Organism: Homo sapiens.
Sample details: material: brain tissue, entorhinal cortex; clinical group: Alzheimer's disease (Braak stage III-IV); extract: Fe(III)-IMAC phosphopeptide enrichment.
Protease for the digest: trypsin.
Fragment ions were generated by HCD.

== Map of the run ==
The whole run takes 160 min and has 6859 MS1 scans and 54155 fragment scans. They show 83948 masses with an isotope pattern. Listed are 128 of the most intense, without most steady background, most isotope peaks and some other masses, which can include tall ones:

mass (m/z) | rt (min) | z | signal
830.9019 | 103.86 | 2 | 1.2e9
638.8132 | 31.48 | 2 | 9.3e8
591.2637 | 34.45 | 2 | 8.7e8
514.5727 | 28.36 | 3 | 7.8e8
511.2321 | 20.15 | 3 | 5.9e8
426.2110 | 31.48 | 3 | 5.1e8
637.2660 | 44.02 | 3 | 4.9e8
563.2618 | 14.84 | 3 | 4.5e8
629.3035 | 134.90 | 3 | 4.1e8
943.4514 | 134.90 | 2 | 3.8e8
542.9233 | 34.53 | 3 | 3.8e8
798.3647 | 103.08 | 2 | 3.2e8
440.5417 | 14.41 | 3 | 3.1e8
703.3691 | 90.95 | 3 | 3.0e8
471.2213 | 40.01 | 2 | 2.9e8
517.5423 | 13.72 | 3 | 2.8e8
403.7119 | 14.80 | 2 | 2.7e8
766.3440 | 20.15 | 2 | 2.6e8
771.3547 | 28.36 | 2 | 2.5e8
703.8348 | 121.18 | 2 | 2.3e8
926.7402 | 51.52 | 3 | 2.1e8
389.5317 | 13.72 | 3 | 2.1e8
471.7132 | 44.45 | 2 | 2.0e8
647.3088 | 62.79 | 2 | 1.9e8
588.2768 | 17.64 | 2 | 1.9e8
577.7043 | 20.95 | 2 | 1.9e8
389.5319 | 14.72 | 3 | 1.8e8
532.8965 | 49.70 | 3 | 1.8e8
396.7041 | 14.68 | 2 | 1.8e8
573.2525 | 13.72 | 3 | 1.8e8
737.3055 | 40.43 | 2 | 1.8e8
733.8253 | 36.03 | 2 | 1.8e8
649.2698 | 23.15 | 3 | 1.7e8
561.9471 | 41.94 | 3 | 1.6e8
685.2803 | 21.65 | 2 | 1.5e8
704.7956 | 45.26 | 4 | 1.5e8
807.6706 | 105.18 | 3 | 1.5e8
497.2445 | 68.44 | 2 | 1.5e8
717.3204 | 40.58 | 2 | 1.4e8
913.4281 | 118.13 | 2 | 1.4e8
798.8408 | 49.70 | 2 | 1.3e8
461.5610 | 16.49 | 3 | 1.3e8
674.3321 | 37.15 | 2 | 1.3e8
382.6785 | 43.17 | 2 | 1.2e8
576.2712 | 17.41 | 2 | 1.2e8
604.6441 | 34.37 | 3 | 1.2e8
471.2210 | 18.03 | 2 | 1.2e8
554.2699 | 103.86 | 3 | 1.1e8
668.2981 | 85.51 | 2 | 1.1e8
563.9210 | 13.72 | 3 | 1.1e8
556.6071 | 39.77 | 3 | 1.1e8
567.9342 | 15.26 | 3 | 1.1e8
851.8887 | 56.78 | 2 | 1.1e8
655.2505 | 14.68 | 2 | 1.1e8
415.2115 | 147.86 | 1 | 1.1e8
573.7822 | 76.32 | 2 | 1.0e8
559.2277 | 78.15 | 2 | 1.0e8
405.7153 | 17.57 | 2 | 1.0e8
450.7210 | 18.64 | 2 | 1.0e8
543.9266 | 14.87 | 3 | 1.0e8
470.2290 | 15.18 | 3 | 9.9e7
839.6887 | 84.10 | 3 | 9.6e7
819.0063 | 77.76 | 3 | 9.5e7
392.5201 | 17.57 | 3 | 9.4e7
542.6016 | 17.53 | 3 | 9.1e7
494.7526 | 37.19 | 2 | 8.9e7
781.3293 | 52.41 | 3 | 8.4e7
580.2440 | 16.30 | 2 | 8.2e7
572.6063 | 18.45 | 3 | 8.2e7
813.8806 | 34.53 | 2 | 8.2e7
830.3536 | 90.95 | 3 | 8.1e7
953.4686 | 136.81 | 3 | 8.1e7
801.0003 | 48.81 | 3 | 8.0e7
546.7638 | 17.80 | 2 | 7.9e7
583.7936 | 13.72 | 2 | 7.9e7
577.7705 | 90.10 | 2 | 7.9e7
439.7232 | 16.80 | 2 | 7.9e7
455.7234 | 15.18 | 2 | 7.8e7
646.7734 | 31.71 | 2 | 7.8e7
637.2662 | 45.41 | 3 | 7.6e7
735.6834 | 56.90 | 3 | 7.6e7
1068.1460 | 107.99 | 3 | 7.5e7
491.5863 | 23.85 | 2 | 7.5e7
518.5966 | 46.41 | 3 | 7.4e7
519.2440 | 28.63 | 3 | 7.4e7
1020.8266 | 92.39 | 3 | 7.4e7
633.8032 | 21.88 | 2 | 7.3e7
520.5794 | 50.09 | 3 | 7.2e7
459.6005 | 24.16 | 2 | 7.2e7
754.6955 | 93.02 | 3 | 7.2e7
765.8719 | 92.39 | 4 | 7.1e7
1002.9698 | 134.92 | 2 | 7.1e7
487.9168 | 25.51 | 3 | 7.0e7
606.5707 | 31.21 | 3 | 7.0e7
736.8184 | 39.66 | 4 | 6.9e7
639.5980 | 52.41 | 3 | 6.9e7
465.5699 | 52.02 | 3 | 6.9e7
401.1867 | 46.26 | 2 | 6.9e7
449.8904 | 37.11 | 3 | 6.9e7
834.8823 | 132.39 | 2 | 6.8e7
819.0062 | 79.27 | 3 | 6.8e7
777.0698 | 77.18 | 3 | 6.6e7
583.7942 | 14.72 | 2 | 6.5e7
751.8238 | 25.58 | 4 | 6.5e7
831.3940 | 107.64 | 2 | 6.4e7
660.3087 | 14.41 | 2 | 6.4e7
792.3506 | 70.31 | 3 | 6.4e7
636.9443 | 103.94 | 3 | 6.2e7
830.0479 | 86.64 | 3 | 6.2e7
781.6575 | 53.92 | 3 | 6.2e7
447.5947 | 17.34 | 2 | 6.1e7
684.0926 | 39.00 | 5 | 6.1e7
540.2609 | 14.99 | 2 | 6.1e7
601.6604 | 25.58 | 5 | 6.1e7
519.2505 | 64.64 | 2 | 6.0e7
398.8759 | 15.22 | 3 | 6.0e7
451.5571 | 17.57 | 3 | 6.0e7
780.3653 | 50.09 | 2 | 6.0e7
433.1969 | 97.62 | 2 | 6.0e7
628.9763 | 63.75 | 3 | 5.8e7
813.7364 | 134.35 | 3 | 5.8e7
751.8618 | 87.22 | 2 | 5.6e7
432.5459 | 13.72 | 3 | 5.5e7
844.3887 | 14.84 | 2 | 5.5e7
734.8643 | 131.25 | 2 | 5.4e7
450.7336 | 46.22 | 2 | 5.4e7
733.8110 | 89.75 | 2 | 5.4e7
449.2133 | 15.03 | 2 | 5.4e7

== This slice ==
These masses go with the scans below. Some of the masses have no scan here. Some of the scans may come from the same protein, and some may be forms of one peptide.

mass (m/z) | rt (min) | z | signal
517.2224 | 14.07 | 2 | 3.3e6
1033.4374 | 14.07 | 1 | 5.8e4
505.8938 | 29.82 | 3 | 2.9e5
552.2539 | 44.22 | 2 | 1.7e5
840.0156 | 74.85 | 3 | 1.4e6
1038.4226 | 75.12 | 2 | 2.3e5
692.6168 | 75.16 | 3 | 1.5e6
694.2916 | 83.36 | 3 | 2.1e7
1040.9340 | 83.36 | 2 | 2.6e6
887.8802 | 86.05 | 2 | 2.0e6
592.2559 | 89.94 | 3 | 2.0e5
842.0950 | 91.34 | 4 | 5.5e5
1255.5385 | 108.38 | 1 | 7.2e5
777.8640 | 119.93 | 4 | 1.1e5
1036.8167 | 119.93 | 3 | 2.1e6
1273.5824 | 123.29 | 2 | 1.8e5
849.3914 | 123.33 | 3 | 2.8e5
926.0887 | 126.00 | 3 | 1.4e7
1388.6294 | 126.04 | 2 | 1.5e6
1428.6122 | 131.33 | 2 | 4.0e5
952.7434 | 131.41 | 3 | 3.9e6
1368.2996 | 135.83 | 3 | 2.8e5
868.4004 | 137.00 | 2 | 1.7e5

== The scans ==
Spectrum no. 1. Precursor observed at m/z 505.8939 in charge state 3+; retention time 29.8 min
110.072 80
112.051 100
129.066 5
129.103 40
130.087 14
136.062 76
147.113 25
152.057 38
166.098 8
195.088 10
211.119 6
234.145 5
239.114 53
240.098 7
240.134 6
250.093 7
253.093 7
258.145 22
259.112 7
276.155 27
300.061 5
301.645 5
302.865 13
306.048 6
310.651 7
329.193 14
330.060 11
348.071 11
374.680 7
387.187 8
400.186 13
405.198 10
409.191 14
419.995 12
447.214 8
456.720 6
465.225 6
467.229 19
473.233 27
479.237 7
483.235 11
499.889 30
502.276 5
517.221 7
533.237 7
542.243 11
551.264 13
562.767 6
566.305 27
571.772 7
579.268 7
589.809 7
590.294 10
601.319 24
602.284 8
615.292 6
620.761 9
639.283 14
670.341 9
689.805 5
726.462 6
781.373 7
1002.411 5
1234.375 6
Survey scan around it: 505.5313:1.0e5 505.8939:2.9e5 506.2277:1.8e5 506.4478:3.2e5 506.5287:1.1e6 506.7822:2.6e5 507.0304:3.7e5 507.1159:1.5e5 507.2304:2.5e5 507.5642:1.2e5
Best hit: HTPFHQS(ph)PVEEK, probability 99%
Fragment annotation:
110.072 80 Imm-H
112.051 100 none
129.066 5 none
129.103 40 y1-H2O
130.087 14 y1-NH3
136.062 76 none
147.113 25 y1
152.057 38 none
166.098 8 none
195.088 10 none
211.119 6 a2
234.145 5 none
239.114 53 b2
240.098 7 none
240.134 6 none
250.093 7 none
253.093 7 none
258.145 22 y2-H2O
259.112 7 none
276.155 27 y2
300.061 5 none
301.645 5 b5-H2O++
302.865 13 none
306.048 6 none
310.651 7 b5++
329.193 14 none
330.060 11 none
348.071 11 none
374.680 7 b6++
387.187 8 y3-H2O
400.186 13 none
405.198 10 y3
409.191 14 b7-H3PO4++
419.995 12 none
447.214 8 none
456.720 6 none
465.225 6 b4-H2O
467.229 19 none
473.233 27 precursor-H3PO4+++
479.237 7 none
483.235 11 b4
499.889 30 precursor-H2O+++
502.276 5 none
517.221 7 y8++
533.237 7 none
542.243 11 none
551.264 13 none
562.767 6 none
566.305 27 none
571.772 7 b10-H3PO4++
579.268 7 none
589.809 7 none
590.294 10 y10-H3PO4++
601.319 24 y5
602.284 8 b5-H2O
615.292 6 none
620.761 9 b10++
639.283 14 y10++
670.341 9 y6-H3PO4
689.805 5 y11++
726.462 6 none
781.373 7 none
1002.411 5 none
1234.375 6 none

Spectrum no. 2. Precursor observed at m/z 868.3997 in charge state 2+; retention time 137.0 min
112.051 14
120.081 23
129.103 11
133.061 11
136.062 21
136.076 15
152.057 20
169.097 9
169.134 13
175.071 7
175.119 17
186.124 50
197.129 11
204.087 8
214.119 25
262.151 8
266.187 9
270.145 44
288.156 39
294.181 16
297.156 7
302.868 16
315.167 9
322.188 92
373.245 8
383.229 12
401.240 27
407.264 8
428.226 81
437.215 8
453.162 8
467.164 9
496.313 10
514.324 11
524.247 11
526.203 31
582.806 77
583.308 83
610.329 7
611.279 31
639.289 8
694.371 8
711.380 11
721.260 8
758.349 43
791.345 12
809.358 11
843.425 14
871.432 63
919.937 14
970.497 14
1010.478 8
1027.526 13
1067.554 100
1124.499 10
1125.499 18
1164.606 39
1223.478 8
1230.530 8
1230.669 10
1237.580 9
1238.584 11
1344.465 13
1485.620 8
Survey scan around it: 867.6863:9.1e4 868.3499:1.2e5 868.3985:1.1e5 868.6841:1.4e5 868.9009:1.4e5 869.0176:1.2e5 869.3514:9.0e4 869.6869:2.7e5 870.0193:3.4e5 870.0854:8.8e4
Best hit: SSLLLDT(ph)VTSIPS(ph)SR, probability 65%; SSLLLDTVT(ph)SIPS(ph)SR, probability 15%; SSLLLDT(ph)VTSIPSS(ph)R, probability 10%; SSLLLDTVTS(ph)IPS(ph)SR, probability 5%
Localization is not certain.
Fragment annotation, taking the likeliest candidate:
112.051 14 none
120.081 23 none
129.103 11 none
133.061 11 none
136.062 21 none
136.076 15 none
152.057 20 none
169.097 9 none
169.134 13 none
175.071 7 b2
175.119 17 y1
186.124 50 none
197.129 11 none
204.087 8 none
214.119 25 none
262.151 8 y2
266.187 9 none
270.145 44 b3-H2O
288.156 39 b3
294.181 16 none
297.156 7 none
302.868 16 none
315.167 9 none
322.188 92 none
373.245 8 a4
383.229 12 b4-H2O
401.240 27 b4
407.264 8 none
428.226 81 y4-H3PO4
437.215 8 none
453.162 8 none
467.164 9 none
496.313 10 b5-H2O
514.324 11 b5
524.247 11 none
526.203 31 y4
582.806 77 none
583.308 83 none
610.329 7 none
611.279 31 none
639.289 8 y5
694.371 8 none
711.380 11 none
721.260 8 none
758.349 43 none
791.345 12 none
809.358 11 y7-H2O
843.425 14 none
871.432 63 none
919.937 14 none
970.497 14 none
1010.478 8 b9
1027.526 13 none
1067.554 100 none
1124.499 10 y10-H3PO4
1125.499 18 none
1164.606 39 none
1223.478 8 none
1230.530 8 none
1230.669 10 none
1237.580 9 y11-H3PO4
1238.584 11 y11-H3PO4 isotope
1344.465 13 none
1485.620 8 none

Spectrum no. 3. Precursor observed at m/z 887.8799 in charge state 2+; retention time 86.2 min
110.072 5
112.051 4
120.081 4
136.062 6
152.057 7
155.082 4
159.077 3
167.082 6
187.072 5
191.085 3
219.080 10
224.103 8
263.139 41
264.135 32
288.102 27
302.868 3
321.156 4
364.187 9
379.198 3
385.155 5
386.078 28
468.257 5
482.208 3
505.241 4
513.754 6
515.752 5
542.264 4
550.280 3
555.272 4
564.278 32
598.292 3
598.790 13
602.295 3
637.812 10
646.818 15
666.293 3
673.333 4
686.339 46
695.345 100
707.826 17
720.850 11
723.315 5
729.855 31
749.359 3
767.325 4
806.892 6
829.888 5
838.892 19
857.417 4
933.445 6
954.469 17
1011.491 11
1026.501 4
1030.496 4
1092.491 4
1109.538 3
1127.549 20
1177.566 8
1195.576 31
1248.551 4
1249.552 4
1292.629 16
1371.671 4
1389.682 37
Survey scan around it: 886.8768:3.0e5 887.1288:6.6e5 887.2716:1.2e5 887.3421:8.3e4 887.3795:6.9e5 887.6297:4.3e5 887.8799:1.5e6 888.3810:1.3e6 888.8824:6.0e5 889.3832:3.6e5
Best hit: M(ox)AS(ph)PPPSGPPSATHTPF, probability 99%
Fragment annotation:
110.072 5 Imm-H
112.051 4 none
120.081 4 Imm-F
136.062 6 none
152.057 7 none
155.082 4 b2-CH4SO
159.077 3 int. SA
167.082 6 none
187.072 5 none
191.085 3 a2
219.080 10 b2
224.103 8 none
263.139 41 y2
264.135 32 none
288.102 27 b3-H3PO4
302.868 3 none
321.156 4 none
364.187 9 y3
379.198 3 int. PPPS
385.155 5 b4-H3PO4
386.078 28 b3
468.257 5 none
482.208 3 b5-H3PO4
505.241 4 none
513.754 6 none
515.752 5 none
542.264 4 none
550.280 3 none
555.272 4 none
564.278 32 none
598.292 3 y12++
598.790 13 none
602.295 3 y5
637.812 10 y13-H2O++
646.818 15 y13++
666.293 3 b7-H3PO4
673.333 4 y6
686.339 46 y14-H2O++
695.345 100 y14++
707.826 17 b15-H3PO4++
720.850 11 none
723.315 5 b8-H3PO4
729.855 31 y15-H3PO4++
749.359 3 none
767.325 4 none
806.892 6 none
829.888 5 none
838.892 19 precursor-H3PO4++
857.417 4 y8
933.445 6 none
954.469 17 y9
1011.491 11 y10
1026.501 4 none
1030.496 4 none
1092.491 4 none
1109.538 3 none
1127.549 20 none
1177.566 8 y12-H2O
1195.576 31 y12
1248.551 4 none
1249.552 4 none
1292.629 16 y13
1371.671 4 y14-H2O
1389.682 37 y14

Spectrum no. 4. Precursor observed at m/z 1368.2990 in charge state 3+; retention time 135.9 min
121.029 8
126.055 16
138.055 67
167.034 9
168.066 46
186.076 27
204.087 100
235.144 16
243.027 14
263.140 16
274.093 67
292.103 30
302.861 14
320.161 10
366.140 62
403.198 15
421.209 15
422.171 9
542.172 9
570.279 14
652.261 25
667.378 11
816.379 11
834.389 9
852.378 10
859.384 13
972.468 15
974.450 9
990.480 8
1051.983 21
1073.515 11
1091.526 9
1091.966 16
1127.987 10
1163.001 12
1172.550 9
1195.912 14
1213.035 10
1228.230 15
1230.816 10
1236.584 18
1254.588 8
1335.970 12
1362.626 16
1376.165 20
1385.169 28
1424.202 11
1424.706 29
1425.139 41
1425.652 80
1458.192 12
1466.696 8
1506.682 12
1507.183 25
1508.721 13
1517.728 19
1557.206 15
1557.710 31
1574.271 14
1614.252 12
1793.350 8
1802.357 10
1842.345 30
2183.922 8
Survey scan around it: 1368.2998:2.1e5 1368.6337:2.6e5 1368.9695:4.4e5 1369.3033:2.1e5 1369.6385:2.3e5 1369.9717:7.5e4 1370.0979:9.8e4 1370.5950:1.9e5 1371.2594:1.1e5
Best hit: VYGTPETELTYPTNIVAAPLAEEEHVSS(ph)ATSITEC(cam)DK, probability 40%; VYGTPETELTYPTNIVAAPLAEEEHVS(ph)SATSITEC(cam)DK, probability 35%; VYGTPETELTYPTNIVAAPLAEEEHVSSAT(ph)SITEC(cam)DK, probability 15%
Localization is not certain.
Fragment annotation, taking the likeliest candidate:
121.029 8 none
126.055 16 none
138.055 67 none
167.034 9 none
168.066 46 none
186.076 27 none
204.087 100 none
235.144 16 a2
243.027 14 none
263.140 16 b2
274.093 67 none
292.103 30 none
302.861 14 none
320.161 10 b3
366.140 62 none
403.198 15 b4-H2O
421.209 15 b4
422.171 9 y3
542.172 9 none
570.279 14 int. PETEL
652.261 25 y5
667.378 11 none
816.379 11 none
834.389 9 none
852.378 10 y7
859.384 13 b8-H2O
972.468 15 b9-H2O
974.450 9 none
990.480 8 b9
1051.983 21 none
1073.515 11 b10-H2O
1091.526 9 b10
1091.966 16 y19++
1127.987 10 none
1163.001 12 y21++
1172.550 9 none
1195.912 14 none
1213.035 10 none
1228.230 15 none
1230.816 10 none
1236.584 18 b11-H2O
1254.588 8 b11
1335.970 12 none
1362.626 16 precursor-NH3+++
1376.165 20 y26-H3PO4++
1385.169 28 none
1424.202 11 none
1424.706 29 none
1425.139 41 y26++
1425.652 80 y26++ isotope
1458.192 12 none
1466.696 8 none
1506.682 12 y27++
1507.183 25 y27++ isotope
1508.721 13 none
1517.728 19 none
1557.206 15 y28++
1557.710 31 y28++ isotope
1574.271 14 none
1614.252 12 none
1793.350 8 none
1802.357 10 none
1842.345 30 none
2183.922 8 none

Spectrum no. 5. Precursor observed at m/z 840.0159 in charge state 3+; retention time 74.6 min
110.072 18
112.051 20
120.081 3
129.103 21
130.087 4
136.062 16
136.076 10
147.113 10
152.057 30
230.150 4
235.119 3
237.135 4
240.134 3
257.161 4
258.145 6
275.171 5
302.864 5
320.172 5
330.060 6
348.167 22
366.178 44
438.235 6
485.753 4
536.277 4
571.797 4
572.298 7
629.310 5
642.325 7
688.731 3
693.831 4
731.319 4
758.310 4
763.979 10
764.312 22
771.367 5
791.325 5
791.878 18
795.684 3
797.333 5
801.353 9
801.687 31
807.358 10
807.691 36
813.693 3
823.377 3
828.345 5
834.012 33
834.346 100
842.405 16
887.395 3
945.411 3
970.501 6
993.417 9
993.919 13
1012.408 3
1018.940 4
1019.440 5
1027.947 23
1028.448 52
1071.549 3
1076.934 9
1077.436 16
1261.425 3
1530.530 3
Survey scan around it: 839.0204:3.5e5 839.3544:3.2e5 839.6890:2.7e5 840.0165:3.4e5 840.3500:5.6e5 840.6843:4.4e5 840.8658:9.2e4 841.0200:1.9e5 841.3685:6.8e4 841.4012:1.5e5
Best hit: EVHPS(ph)DEEEEDATKAEGFYQK, probability 99%
Fragment annotation:
110.072 18 Imm-H
112.051 20 none
120.081 3 Imm-F
129.103 21 y1-H2O
130.087 4 y1-NH3
136.062 16 none
136.076 10 Imm-Y
147.113 10 y1
152.057 30 none
230.150 4 int. TK
235.119 3 int. HP
237.135 4 int. VH
240.134 3 none
257.161 4 y2-H2O
258.145 6 y2-NH3
275.171 5 y2
302.864 5 none
320.172 5 none
330.060 6 none
348.167 22 b3-H2O
366.178 44 b3
438.235 6 y3
485.753 4 y8++
536.277 4 y9++
571.797 4 y10++
572.298 7 none
629.310 5 y11++
642.325 7 y5
688.731 3 b11++
693.831 4 y12++
731.319 4 none
758.310 4 none
763.979 10 y19+++
764.312 22 y19+++ isotope
771.367 5 y6
791.325 5 none
791.878 18 none
795.684 3 none
797.333 5 none
801.353 9 none
801.687 31 none
807.358 10 precursor-H3PO4+++
807.691 36 none
813.693 3 none
823.377 3 none
828.345 5 none
834.012 33 precursor-H2O+++
834.346 100 precursor-NH3+++
842.405 16 y7
887.395 3 y15++
945.411 3 none
970.501 6 y8
993.417 9 none
993.919 13 none
1012.408 3 none
1018.940 4 none
1019.440 5 none
1027.947 23 y18-H3PO4++
1028.448 52 y18-H3PO4++ isotope
1071.549 3 y9
1076.934 9 y18++
1077.436 16 y18++ isotope
1261.425 3 b10
1530.530 3 b13-H2O

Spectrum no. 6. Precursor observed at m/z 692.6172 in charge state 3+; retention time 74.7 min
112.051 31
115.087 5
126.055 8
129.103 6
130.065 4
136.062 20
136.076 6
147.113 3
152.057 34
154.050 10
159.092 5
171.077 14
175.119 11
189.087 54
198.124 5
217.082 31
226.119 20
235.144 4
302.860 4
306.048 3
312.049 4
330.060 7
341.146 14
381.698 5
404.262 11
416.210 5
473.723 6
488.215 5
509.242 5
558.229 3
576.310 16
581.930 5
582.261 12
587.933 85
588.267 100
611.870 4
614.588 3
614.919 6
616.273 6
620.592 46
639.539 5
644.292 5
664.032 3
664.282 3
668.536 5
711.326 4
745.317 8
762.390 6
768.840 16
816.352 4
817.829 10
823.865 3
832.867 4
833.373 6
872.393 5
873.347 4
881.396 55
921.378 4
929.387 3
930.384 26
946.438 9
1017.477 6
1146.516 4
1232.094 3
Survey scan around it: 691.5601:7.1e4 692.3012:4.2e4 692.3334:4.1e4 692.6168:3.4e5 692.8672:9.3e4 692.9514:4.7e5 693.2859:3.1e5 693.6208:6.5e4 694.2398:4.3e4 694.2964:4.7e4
Best hit: SEPQDFQEADS(ph)WGDTKR, probability 99%
Fragment annotation:
112.051 31 none
115.087 5 none
126.055 8 none
129.103 6 none
130.065 4 none
136.062 20 none
136.076 6 none
147.113 3 none
152.057 34 none
154.050 10 none
159.092 5 Imm-W
171.077 14 none
175.119 11 y1
189.087 54 a2
198.124 5 none
217.082 31 b2
226.119 20 none
235.144 4 none
302.860 4 none
306.048 3 none
312.049 4 none
330.060 7 none
341.146 14 int. PQD
381.698 5 y6++
404.262 11 y3
416.210 5 y7-H3PO4++
473.723 6 y8-H3PO4++
488.215 5 int. PQDF
509.242 5 y9-H3PO4++
558.229 3 y9++
576.310 16 y5
581.930 5 none
582.261 12 none
587.933 85 none
588.267 100 none
611.870 4 none
614.588 3 none
614.919 6 none
616.273 6 int. PQDFQ
620.592 46 y15+++
639.539 5 none
644.292 5 none
664.032 3 none
664.282 3 none
668.536 5 none
711.326 4 y12-H3PO4++
745.317 8 int. PQDFQE
762.390 6 y6
768.840 16 y13-H3PO4++
816.352 4 none
817.829 10 y13++
823.865 3 none
832.867 4 y14-H3PO4++
833.373 6 y14-H3PO4++ isotope
872.393 5 none
873.347 4 y14-NH3++
881.396 55 y15-H3PO4++
921.378 4 y15-H2O++
929.387 3 y7
930.384 26 y15++
946.438 9 y8-H3PO4
1017.477 6 y9-H3PO4
1146.516 4 y10-H3PO4
1232.094 3 none

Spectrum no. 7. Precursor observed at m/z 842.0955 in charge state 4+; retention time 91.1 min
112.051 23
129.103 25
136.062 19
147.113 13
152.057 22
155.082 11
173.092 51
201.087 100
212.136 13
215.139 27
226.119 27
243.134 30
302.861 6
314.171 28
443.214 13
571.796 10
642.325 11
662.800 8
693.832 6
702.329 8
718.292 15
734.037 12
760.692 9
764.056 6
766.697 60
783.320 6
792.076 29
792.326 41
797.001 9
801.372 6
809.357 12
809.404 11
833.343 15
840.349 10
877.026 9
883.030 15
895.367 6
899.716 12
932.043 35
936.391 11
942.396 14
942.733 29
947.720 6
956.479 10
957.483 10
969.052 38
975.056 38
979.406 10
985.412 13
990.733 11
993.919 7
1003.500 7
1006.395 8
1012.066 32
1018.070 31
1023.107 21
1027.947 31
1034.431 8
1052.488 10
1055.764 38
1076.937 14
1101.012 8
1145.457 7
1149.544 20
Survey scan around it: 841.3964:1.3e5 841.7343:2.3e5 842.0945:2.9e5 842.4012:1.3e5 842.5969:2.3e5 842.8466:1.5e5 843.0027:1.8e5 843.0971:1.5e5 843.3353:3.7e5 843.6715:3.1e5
Relative to scan 5, the neutral mass is about 847.33 Da heavier. The peaks in common include scan 5's y1, y5, y10++, y12++ and y18++.
Best hit: AELEEM(ox)EEVHPS(ph)DEEEEDATKAEGFYQK, probability 90%
Fragment annotation:
112.051 23 none
129.103 25 y1-H2O
136.062 19 none
147.113 13 y1
152.057 22 none
155.082 11 none
173.092 51 a2
201.087 100 b2
212.136 13 none
215.139 27 int. EL-CO
226.119 27 none
243.134 30 int. EL
302.861 6 none
314.171 28 b3
443.214 13 b4
571.796 10 y10++
642.325 11 y5
662.800 8 none
693.832 6 y12++
702.329 8 none
718.292 15 y18+++
734.037 12 none
760.692 9 none
764.056 6 none
766.697 60 none
783.320 6 none
792.076 29 y26++++
792.326 41 y26++++ isotope
797.001 9 y20+++
801.372 6 none
809.357 12 none
809.404 11 none
833.343 15 none
840.349 10 none
877.026 9 none
883.030 15 y22+++
895.367 6 none
899.716 12 none
932.043 35 y23+++
936.391 11 y16-NH3++
942.396 14 none
942.733 29 none
947.720 6 none
956.479 10 none
957.483 10 none
969.052 38 none
975.056 38 y24+++
979.406 10 none
985.412 13 none
990.733 11 none
993.919 7 none
1003.500 7 none
1006.395 8 none
1012.066 32 none
1018.070 31 y25+++
1023.107 21 none
1027.947 31 y18-H3PO4++
1034.431 8 none
1052.488 10 none
1055.764 38 y26+++
1076.937 14 y18++
1101.012 8 none
1145.457 7 y19++
1149.544 20 none

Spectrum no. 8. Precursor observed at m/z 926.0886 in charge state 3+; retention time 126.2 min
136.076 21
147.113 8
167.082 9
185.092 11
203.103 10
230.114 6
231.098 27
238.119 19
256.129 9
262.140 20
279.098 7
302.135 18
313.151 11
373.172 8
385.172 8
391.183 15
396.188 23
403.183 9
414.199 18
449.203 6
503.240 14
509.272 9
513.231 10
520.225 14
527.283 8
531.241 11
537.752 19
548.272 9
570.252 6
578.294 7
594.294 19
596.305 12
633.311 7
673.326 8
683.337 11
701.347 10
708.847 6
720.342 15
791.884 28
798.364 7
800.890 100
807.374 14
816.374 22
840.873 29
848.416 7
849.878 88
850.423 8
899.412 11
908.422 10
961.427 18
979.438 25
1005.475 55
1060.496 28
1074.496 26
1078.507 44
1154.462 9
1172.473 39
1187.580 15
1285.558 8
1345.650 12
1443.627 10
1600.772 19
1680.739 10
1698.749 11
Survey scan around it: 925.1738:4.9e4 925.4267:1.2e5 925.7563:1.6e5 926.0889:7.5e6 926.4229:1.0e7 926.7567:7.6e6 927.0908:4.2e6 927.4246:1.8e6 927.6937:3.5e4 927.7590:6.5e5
Best hit: TEATQGLDYVPSAGTIS(ph)PTSSLEEDK, probability 99%
Fragment annotation:
136.076 21 Imm-Y
147.113 8 y1
167.082 9 int. PS-H2O
185.092 11 int. PS
203.103 10 a2
230.114 6 int. TQ
231.098 27 b2
238.119 19 int. PSA-H2O
256.129 9 int. PSA
262.140 20 y2
279.098 7 int. DY
302.135 18 b3
313.151 11 int. PSAG
373.172 8 y3-H2O
385.172 8 b4-H2O
391.183 15 y3
396.188 23 none
403.183 9 b4
414.199 18 int. QGLD
449.203 6 int. GLDY
503.240 14 y9++
509.272 9 none
513.231 10 b5-H2O
520.225 14 y4
527.283 8 int. PSAGTI
531.241 11 b5
537.752 19 y10-H3PO4++
548.272 9 none
570.252 6 b6-H2O
578.294 7 none
594.294 19 y11-H3PO4++
596.305 12 none
633.311 7 y5
673.326 8 y13-H3PO4++
683.337 11 b7-H2O
701.347 10 b7
708.847 6 y14-H3PO4++
720.342 15 y6
791.884 28 none
798.364 7 b8-H2O
800.890 100 y16-H3PO4++
807.374 14 y7
816.374 22 b8
840.873 29 y16-H2O++
848.416 7 none
849.878 88 y16++
850.423 8 y17-H3PO4++
899.412 11 y17++
908.422 10 y8
961.427 18 b9-H2O
979.438 25 b9
1005.475 55 y9
1060.496 28 b10-H2O
1074.496 26 y10-H3PO4
1078.507 44 b10
1154.462 9 y10-H2O
1172.473 39 y10
1187.580 15 y11-H3PO4
1285.558 8 y11
1345.650 12 y13-H3PO4
1443.627 10 y13
1600.772 19 y16-H3PO4
1680.739 10 y16-H2O
1698.749 11 y16

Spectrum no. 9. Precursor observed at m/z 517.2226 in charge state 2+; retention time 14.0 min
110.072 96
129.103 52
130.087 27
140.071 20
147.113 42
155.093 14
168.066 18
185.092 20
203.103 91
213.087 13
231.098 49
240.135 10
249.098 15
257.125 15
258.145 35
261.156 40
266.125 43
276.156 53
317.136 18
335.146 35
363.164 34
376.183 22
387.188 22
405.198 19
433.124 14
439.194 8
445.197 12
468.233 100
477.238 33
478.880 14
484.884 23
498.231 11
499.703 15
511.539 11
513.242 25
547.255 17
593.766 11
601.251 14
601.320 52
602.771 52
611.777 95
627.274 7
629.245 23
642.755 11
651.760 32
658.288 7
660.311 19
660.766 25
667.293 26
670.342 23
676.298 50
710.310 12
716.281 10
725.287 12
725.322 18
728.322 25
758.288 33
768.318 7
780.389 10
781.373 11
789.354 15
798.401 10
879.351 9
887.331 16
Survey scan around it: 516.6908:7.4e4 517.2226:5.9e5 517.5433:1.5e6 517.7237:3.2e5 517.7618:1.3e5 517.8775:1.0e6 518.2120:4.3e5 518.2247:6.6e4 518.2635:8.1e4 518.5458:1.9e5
Compared with scan 1, the neutral mass is about 482.23 Da lighter. Shared peaks include scan 1's y1, y2, y3 and y5.
Best hit: HQS(ph)PVEEK, probability 99%
Fragment annotation:
110.072 96 Imm-H
129.103 52 y1-H2O
130.087 27 y1-NH3
140.071 20 none
147.113 42 y1
155.093 14 none
168.066 18 none
185.092 20 none
203.103 91 none
213.087 13 none
231.098 49 none
240.135 10 none
249.098 15 b2-NH3
257.125 15 none
258.145 35 y2-H2O
261.156 40 none
266.125 43 b2
276.156 53 y2
317.136 18 none
335.146 35 b3-H3PO4
363.164 34 none
376.183 22 none
387.188 22 y3-H2O
405.198 19 y3
433.124 14 b3
439.194 8 none
445.197 12 none
468.233 100 precursor-H3PO4++
477.238 33 none
478.880 14 none
484.884 23 none
498.231 11 none
499.703 15 none
511.539 11 none
513.242 25 none
547.255 17 none
593.766 11 none
601.251 14 a5
601.320 52 y5
602.771 52 none
611.777 95 none
627.274 7 none
629.245 23 b5
642.755 11 none
651.760 32 none
658.288 7 none
660.311 19 b6-H3PO4
660.766 25 none
667.293 26 none
670.342 23 y6-H3PO4
676.298 50 none
710.310 12 none
716.281 10 none
725.287 12 none
725.322 18 none
728.322 25 none
758.288 33 b6
768.318 7 y6
780.389 10 none
781.373 11 none
789.354 15 b7-H3PO4
798.401 10 y7-H3PO4
879.351 9 y7-NH3
887.331 16 b7

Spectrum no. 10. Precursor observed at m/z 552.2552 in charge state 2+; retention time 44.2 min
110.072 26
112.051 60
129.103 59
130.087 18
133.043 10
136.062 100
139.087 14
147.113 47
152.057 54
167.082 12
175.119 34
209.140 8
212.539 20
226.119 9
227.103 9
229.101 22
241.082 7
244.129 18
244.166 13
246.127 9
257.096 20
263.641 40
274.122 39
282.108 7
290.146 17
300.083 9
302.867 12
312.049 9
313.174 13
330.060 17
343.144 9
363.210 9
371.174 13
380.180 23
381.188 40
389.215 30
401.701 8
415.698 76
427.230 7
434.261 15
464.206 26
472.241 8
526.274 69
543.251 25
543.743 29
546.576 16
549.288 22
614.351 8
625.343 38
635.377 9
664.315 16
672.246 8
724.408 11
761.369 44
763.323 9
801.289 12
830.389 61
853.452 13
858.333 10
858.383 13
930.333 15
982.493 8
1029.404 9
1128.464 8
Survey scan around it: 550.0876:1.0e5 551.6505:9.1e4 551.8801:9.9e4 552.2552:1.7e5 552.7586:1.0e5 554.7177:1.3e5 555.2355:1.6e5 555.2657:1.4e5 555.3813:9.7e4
Best hit: C(cam)LS(-h2o)PDDSTVK, probability 90%
Fragment annotation:
110.072 26 none
112.051 60 none
129.103 59 y1-H2O
130.087 18 y1-NH3
133.043 10 a1
136.062 100 none
139.087 14 none
147.113 47 y1
152.057 54 none
167.082 12 none
175.119 34 none
209.140 8 none
212.539 20 none
226.119 9 none
227.103 9 none
229.101 22 none
241.082 7 none
244.129 18 none
244.166 13 none
246.127 9 a2
257.096 20 none
263.641 40 none
274.122 39 b2
282.108 7 int. S(-h2o)PD
290.146 17 none
300.083 9 none
302.867 12 none
312.049 9 none
313.174 13 none
330.060 17 none
343.144 9 b3
363.210 9 none
371.174 13 none
380.180 23 none
381.188 40 y7++
389.215 30 none
401.701 8 none
415.698 76 y8++
427.230 7 none
434.261 15 y4
464.206 26 none
472.241 8 y9++
526.274 69 none
543.251 25 precursor-H2O++
543.743 29 precursor-NH3++
546.576 16 none
549.288 22 y5
614.351 8 none
625.343 38 none
635.377 9 none
664.315 16 y6
672.246 8 none
724.408 11 none
761.369 44 y7
763.323 9 none
801.289 12 none
830.389 61 y8
853.452 13 none
858.333 10 b8
858.383 13 none
930.333 15 none
982.493 8 none
1029.404 9 none
1128.464 8 none

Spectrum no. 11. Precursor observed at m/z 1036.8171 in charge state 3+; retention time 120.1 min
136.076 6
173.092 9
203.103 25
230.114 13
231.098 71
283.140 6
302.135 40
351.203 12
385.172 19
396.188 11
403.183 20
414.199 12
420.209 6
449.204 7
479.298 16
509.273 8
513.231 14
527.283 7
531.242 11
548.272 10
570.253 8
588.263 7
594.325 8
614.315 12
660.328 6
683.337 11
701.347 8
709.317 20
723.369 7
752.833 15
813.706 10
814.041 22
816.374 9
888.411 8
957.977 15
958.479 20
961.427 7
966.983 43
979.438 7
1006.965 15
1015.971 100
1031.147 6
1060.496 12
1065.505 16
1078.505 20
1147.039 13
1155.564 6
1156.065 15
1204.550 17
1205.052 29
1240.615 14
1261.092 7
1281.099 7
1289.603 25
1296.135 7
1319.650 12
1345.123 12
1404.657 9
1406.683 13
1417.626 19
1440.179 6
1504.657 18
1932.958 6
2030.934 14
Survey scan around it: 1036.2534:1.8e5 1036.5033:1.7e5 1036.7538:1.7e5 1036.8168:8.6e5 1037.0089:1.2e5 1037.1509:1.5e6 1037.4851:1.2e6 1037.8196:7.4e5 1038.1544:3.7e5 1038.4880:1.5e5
Best hit: TEATQGLDYVPSAGTISPTSS(ph)LEEDKGFK, probability 45%; TEATQGLDYVPSAGTISPTS(ph)SLEEDKGFK, probability 40%; TEATQGLDYVPSAGTISPT(ph)SSLEEDKGFK, probability 15%
Localization is not certain.
Fragment annotation, taking the likeliest candidate:
136.076 6 Imm-Y
173.092 9 int. AT
203.103 25 a2
230.114 13 int. TQ
231.098 71 b2
283.140 6 none
302.135 40 b3
351.203 12 y3
385.172 19 b4-H2O
396.188 11 none
403.183 20 b4
414.199 12 int. QGLD
420.209 6 none
449.204 7 int. GLDY
479.298 16 y4
509.273 8 none
513.231 14 b5-H2O
527.283 7 int. PSAGTI
531.242 11 b5
548.272 10 none
570.253 8 b6-H2O
588.263 7 b6
594.325 8 y5
614.315 12 none
660.328 6 y12-H3PO4++
683.337 11 b7-H2O
701.347 8 b7
709.317 20 y12++
723.369 7 y6
752.833 15 y13++
813.706 10 none
814.041 22 none
816.374 9 b8
888.411 8 y16++
957.977 15 none
958.479 20 none
961.427 7 b9-H2O
966.983 43 y19-H3PO4++
979.438 7 b9
1006.965 15 y19-H2O++
1015.971 100 y19++
1031.147 6 precursor-NH3+++
1060.496 12 b10-H2O
1065.505 16 y20++
1078.505 20 b10
1147.039 13 y21++
1155.564 6 y22-H3PO4++
1156.065 15 y22-H3PO4++ isotope
1204.550 17 y22++
1205.052 29 y22++ isotope
1240.615 14 y24-H3PO4++
1261.092 7 y23++
1281.099 7 y24-NH3++
1289.603 25 y24++
1296.135 7 none
1319.650 12 y12-H3PO4
1345.123 12 y25-NH3++
1404.657 9 none
1406.683 13 y13-H3PO4
1417.626 19 y12
1440.179 6 none
1504.657 18 y13
1932.958 6 y19-H3PO4
2030.934 14 y19

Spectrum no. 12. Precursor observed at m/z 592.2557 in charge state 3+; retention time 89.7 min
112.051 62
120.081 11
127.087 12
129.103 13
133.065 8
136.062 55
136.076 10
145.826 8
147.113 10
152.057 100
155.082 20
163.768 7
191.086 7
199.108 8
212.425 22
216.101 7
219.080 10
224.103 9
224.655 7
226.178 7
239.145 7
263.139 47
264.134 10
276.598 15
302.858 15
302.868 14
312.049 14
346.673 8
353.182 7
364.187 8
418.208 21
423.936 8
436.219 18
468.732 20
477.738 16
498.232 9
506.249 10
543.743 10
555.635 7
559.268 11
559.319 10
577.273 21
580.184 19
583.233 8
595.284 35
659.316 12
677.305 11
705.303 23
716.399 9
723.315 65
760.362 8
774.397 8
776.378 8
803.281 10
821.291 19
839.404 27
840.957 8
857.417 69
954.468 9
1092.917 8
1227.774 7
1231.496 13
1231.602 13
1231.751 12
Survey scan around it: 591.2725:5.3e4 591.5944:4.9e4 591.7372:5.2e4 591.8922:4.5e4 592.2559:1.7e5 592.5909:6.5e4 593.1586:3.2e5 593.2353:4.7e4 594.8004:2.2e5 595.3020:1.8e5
The same neutral mass as scan 3, in a different charge state, but 4 min later. The peaks in common include scan 3's b2, y2, y3, y8 and y9.
Best hit: M(ox)AS(ph)PPPSGPPSATHTPF, probability 95%
Fragment annotation:
112.051 62 none
120.081 11 Imm-F
127.087 12 none
129.103 13 none
133.065 8 none
136.062 55 none
136.076 10 none
145.826 8 none
147.113 10 none
152.057 100 none
155.082 20 b2-CH4SO
163.768 7 none
191.086 7 a2
199.108 8 none
212.425 22 none
216.101 7 none
219.080 10 b2
224.103 9 none
224.655 7 none
226.178 7 none
239.145 7 none
263.139 47 y2
264.134 10 none
276.598 15 none
302.858 15 none
302.868 14 none
312.049 14 none
346.673 8 none
353.182 7 int. PPSA
364.187 8 y3
418.208 21 none
423.936 8 none
436.219 18 int. PPPSG
468.732 20 y9-H2O++
477.738 16 y9++
498.232 9 none
506.249 10 y10++
543.743 10 none
555.635 7 none
559.268 11 none
559.319 10 none
577.273 21 none
580.184 19 b5
583.233 8 none
595.284 35 int. PSATHT
659.316 12 none
677.305 11 none
705.303 23 none
716.399 9 none
723.315 65 b8-H3PO4
760.362 8 y7
774.397 8 none
776.378 8 none
803.281 10 b8-H2O
821.291 19 b8
839.404 27 y8-H2O
840.957 8 none
857.417 69 y8
954.468 9 y9
1092.917 8 none
1227.774 7 none
1231.496 13 none
1231.602 13 none
1231.751 12 none

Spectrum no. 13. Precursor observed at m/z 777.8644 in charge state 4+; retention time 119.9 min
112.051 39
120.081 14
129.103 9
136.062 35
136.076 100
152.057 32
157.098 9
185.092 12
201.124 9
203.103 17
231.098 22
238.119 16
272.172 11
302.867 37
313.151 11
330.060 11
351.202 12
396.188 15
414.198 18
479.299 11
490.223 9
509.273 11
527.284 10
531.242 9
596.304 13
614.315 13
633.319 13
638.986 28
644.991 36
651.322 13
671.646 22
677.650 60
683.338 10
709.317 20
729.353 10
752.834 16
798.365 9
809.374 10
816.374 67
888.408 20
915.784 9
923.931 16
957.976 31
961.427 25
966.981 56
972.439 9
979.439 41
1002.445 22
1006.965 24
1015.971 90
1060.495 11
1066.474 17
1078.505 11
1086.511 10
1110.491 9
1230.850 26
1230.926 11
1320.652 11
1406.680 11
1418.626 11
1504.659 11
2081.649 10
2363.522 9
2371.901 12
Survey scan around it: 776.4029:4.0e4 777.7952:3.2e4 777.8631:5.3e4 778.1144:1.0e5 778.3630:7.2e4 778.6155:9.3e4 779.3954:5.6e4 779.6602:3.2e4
Best hit: TEATQGLDYVPSAGTISPTSS(ph)LEEDKGFK, probability 35%; TEATQGLDYVPSAGTISPTS(ph)SLEEDKGFK, probability 35%; TEATQGLDYVPSAGTISPT(ph)SSLEEDKGFK, probability 15%
Localization is not certain.
Fragment annotation, taking the likeliest candidate:
112.051 39 none
120.081 14 Imm-F
129.103 9 y1-H2O
136.062 35 none
136.076 100 Imm-Y
152.057 32 none
157.098 9 int. PS-CO
185.092 12 int. PS
201.124 9 int. IS
203.103 17 a2
231.098 22 b2
238.119 16 none
272.172 11 none
302.867 37 none
313.151 11 int. PSAG
330.060 11 none
351.202 12 y3
396.188 15 none
414.198 18 int. QGLD
479.299 11 y4
490.223 9 none
509.273 11 none
527.284 10 int. PSAGTI
531.242 9 b5
596.304 13 none
614.315 13 none
633.319 13 none
638.986 28 none
644.991 36 none
651.322 13 none
671.646 22 none
677.650 60 y19+++
683.338 10 b7-H2O
709.317 20 y12++
729.353 10 none
752.834 16 y13++
798.365 9 b8-H2O
809.374 10 y14++
816.374 67 b8
888.408 20 y16++
915.784 9 none
923.931 16 y17++
957.976 31 none
961.427 25 b9-H2O
966.981 56 y19-H3PO4++
972.439 9 none
979.439 41 b9
1002.445 22 none
1006.965 24 y19-H2O++
1015.971 90 y19++
1060.495 11 b10-H2O
1066.474 17 none
1078.505 11 b10
1086.511 10 none
1110.491 9 none
1230.850 26 none
1230.926 11 none
1320.652 11 none
1406.680 11 y13-H3PO4
1418.626 11 none
1504.659 11 y13
2081.649 10 none
2363.522 9 none
2371.901 12 none

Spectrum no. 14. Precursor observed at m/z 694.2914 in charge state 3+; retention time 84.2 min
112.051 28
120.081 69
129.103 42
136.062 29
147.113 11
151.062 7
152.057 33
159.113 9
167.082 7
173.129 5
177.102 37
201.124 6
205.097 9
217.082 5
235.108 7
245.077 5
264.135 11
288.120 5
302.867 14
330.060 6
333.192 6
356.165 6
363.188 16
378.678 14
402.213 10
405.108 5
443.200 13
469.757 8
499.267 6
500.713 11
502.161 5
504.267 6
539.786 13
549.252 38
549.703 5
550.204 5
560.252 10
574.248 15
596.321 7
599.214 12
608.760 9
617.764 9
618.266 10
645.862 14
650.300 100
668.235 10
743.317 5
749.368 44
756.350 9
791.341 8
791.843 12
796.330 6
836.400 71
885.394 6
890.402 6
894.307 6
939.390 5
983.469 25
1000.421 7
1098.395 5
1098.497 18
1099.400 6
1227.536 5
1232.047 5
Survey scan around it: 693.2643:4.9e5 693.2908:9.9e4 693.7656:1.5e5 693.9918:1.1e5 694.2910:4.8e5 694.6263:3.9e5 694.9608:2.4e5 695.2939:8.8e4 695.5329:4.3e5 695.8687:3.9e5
Best hit: GFKS(ph)PPC(cam)EDFSVTGESEK, probability 99%
Fragment annotation:
112.051 28 none
120.081 69 Imm-F
129.103 42 y1-H2O
136.062 29 none
147.113 11 y1
151.062 7 none
152.057 33 none
159.113 9 none
167.082 7 none
173.129 5 int. VT-CO
177.102 37 a2
201.124 6 int. VT
205.097 9 b2
217.082 5 int. ES
235.108 7 int. FS
245.077 5 int. ED
264.135 11 none
288.120 5 int. TGE
302.867 14 none
330.060 6 none
333.192 6 b3
356.165 6 none
363.188 16 y3
378.678 14 b7-H3PO4++
402.213 10 b4-H3PO4
405.108 5 int. C(cam)ED
443.200 13 b8-H3PO4++
469.757 8 none
499.267 6 b5-H3PO4
500.713 11 b9-H3PO4++
502.161 5 int. PC(cam)ED
504.267 6 none
539.786 13 none
549.252 38 y5
549.703 5 b9++
550.204 5 b9++ isotope
560.252 10 none
574.248 15 b10-H3PO4++
596.321 7 b6-H3PO4
599.214 12 int. PPC(cam)ED
608.760 9 none
617.764 9 b11-H3PO4++
618.266 10 b11-H3PO4++ isotope
645.862 14 none
650.300 100 y6
668.235 10 none
743.317 5 none
749.368 44 y7
756.350 9 b7-H3PO4
791.341 8 y14++
791.843 12 y14++ isotope
796.330 6 none
836.400 71 y8
885.394 6 b8-H3PO4
890.402 6 none
894.307 6 none
939.390 5 none
983.469 25 y9
1000.421 7 b9-H3PO4
1098.395 5 b9
1098.497 18 y10
1099.400 6 b9 isotope
1227.536 5 y11
1232.047 5 none

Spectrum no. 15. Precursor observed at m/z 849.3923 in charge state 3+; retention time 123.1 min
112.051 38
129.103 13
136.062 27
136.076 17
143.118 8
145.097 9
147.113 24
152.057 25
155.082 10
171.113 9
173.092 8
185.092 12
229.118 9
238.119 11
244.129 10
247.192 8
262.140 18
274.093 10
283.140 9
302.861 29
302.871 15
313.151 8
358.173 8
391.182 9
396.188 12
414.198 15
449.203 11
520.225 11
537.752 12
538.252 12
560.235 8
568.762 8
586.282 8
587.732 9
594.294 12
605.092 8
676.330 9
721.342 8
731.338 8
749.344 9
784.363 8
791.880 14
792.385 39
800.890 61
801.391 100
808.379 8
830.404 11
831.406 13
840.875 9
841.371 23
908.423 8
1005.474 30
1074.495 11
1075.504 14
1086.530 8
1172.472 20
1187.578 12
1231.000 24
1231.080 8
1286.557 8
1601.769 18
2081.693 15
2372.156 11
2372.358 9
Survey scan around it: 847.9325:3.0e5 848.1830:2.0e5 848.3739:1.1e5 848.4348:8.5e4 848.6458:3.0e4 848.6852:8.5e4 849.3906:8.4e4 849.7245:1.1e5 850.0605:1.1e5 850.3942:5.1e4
Against scan 8, the neutral mass is about 230.09 Da lighter. The peaks in common include scan 8's y1, y2, y3, y4, y8, y9 and y10. Shifted by that mass: scan 8's b4 to 173.092 (b2 here), b8 to 586.282 (b6 here), b9 to 749.344 (b7 here).
Best hit: ATQGLDYVPSAGTIS(ph)PTSSLEEDK, probability 99%
Fragment annotation:
112.051 38 none
129.103 13 y1-H2O
136.062 27 none
136.076 17 Imm-Y
143.118 8 none
145.097 9 a2
147.113 24 y1
152.057 25 none
155.082 10 b2-H2O
171.113 9 none
173.092 8 b2
185.092 12 none
229.118 9 none
238.119 11 none
244.129 10 y2-H2O
247.192 8 none
262.140 18 y2
274.093 10 none
283.140 9 b3-H2O
302.861 29 none
302.871 15 none
313.151 8 int. PSAG
358.173 8 b4
391.182 9 y3
396.188 12 none
414.198 15 int. QGLD
449.203 11 int. GLDY
520.225 11 y4
537.752 12 y10-H3PO4++
538.252 12 y10-H3PO4++ isotope
560.235 8 none
568.762 8 none
586.282 8 b6
587.732 9 none
594.294 12 y11-H3PO4++
605.092 8 none
676.330 9 none
721.342 8 none
731.338 8 b7-H2O
749.344 9 b7
784.363 8 none
791.880 14 none
792.385 39 none
800.890 61 y16-H3PO4++
801.391 100 y16-H3PO4++ isotope
808.379 8 none
830.404 11 b8-H2O
831.406 13 none
840.875 9 y16-H2O++
841.371 23 y16-NH3++
908.423 8 y8
1005.474 30 y9
1074.495 11 y10-H3PO4
1075.504 14 y10-H3PO4 isotope
1086.530 8 none
1172.472 20 y10
1187.578 12 y11-H3PO4
1231.000 24 none
1231.080 8 none
1286.557 8 none
1601.769 18 none
2081.693 15 none
2372.156 11 none
2372.358 9 none

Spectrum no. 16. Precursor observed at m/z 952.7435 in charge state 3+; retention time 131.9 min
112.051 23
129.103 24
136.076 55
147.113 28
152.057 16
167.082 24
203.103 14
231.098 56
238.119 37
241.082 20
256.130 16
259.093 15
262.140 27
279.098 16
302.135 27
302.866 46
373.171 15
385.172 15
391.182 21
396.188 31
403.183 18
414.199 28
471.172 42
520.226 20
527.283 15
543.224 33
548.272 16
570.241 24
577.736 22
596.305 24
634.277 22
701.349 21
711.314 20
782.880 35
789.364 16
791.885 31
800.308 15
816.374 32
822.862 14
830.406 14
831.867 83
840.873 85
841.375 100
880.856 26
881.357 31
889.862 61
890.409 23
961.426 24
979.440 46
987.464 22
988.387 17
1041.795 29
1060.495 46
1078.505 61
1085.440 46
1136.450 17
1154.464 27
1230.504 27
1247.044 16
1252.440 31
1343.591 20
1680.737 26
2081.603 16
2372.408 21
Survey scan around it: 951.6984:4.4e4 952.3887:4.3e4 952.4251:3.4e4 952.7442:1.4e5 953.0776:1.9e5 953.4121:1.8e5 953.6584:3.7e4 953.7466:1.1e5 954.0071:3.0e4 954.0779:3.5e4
Compared with scan 8, this peptide measures about 79.96 Da heavier. Shared peaks include that scan's b7, b8, b9, b10, y1, y2, y3 and y4. Moved by the same mass, divided by the ion's charge: scan 8's y6 to 800.308, y8 to 988.387, y9 to 1085.440, y9++ to 543.224, y10 to 1252.440.
Best hit: TEATQGLDYVPSAGTIS(ph)PTSS(ph)LEEDK, probability 90%; TEATQGLDYVPSAGTIS(ph)PTS(ph)SLEEDK, probability 5%
Localization is not certain.
Fragment annotation, taking the likeliest candidate:
112.051 23 none
129.103 24 y1-H2O
136.076 55 Imm-Y
147.113 28 y1
152.057 16 none
167.082 24 none
203.103 14 a2
231.098 56 b2
238.119 37 int. PSA-H2O
241.082 20 int. EE-H2O
256.130 16 int. PSA
259.093 15 int. EE
262.140 27 y2
279.098 16 int. DY
302.135 27 b3
302.866 46 none
373.171 15 y3-H2O
385.172 15 b4-H2O
391.182 21 y3
396.188 31 none
403.183 18 b4
414.199 28 int. QGLD
471.172 42 none
520.226 20 y4
527.283 15 int. PSAGTI
543.224 33 y9++
548.272 16 none
570.241 24 none
577.736 22 y10-H3PO4++
596.305 24 none
634.277 22 y11-H3PO4++
701.349 21 b7
711.314 20 none
782.880 35 none
789.364 16 y7-H3PO4
791.885 31 none
800.308 15 y6
816.374 32 b8
822.862 14 none
830.406 14 none
831.867 83 none
840.873 85 y16-H3PO4++
841.375 100 y16-H3PO4++ isotope
880.856 26 y16-H2O++
881.357 31 y16-H2O++ isotope
889.862 61 y16++
890.409 23 y8-H3PO4
961.426 24 b9-H2O
979.440 46 b9
987.464 22 y9-H3PO4
988.387 17 y8
1041.795 29 none
1060.495 46 b10-H2O
1078.505 61 b10
1085.440 46 y9
1136.450 17 none
1154.464 27 y10-H3PO4
1230.504 27 none
1247.044 16 none
1252.440 31 y10
1343.591 20 none
1680.737 26 y16-H3PO4
2081.603 16 none
2372.408 21 none

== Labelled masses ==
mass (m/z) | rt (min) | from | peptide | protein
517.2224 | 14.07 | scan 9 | HQS(ph)PVEEK | MAP1A
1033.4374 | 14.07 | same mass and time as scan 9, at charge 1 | HQS(ph)PVEEK | MAP1A
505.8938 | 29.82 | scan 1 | HTPFHQS(ph)PVEEK | MAP1A
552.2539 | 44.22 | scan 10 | C(cam)LS(-h2o)PDDSTVK | MAP1A
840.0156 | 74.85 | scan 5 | EVHPS(ph)DEEEEDATKAEGFYQK | MAP1A
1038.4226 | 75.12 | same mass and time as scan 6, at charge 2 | SEPQDFQEADS(ph)WGDTKR | MAP1A
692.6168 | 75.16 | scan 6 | SEPQDFQEADS(ph)WGDTKR | MAP1A
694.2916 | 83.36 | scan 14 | GFKS(ph)PPC(cam)EDFSVTGESEK | MAP1A
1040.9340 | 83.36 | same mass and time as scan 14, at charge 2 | GFKS(ph)PPC(cam)EDFSVTGESEK | MAP1A
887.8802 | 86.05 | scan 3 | M(ox)AS(ph)PPPSGPPSATHTPF | MAP1A
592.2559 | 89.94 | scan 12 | M(ox)AS(ph)PPPSGPPSATHTPF | MAP1A
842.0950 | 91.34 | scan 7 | AELEEM(ox)EEVHPS(ph)DEEEEDATKAEGFYQK | MAP1A
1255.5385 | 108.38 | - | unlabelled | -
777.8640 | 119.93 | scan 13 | TEATQGLDYVPSAGTISPTSS(ph)LEEDKGFK (site uncertain) | MAP1A
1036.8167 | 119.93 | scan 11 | TEATQGLDYVPSAGTISPTSS(ph)LEEDKGFK (site uncertain) | MAP1A
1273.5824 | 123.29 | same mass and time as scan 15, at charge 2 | ATQGLDYVPSAGTIS(ph)PTSSLEEDK | MAP1A
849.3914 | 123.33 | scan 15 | ATQGLDYVPSAGTIS(ph)PTSSLEEDK | MAP1A
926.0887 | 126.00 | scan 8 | TEATQGLDYVPSAGTIS(ph)PTSSLEEDK | MAP1A
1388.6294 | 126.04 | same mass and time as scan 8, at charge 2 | TEATQGLDYVPSAGTIS(ph)PTSSLEEDK | MAP1A
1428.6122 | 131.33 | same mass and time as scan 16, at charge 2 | TEATQGLDYVPSAGTIS(ph)PTSS(ph)LEEDK (site uncertain) | MAP1A
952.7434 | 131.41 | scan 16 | TEATQGLDYVPSAGTIS(ph)PTSS(ph)LEEDK (site uncertain) | MAP1A
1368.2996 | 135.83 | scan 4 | VYGTPETELTYPTNIVAAPLAEEEHVSS(ph)ATSITEC(cam)DK (site uncertain) | MAP1A
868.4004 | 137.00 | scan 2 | SSLLLDT(ph)VTSIPS(ph)SR (site uncertain) | MAP1A

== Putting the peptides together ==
- Scans 1, 2, 3, 4, 5, 6, 7, 8, 9, 10, 11, 12, 13, 14, 15 and 16: 13 peptides of Microtubule-associated protein 1A (MAP1A, P78559). These scans cover residues 656-683, 801-837, 865-923 and 984-1035 of its 2803 residues.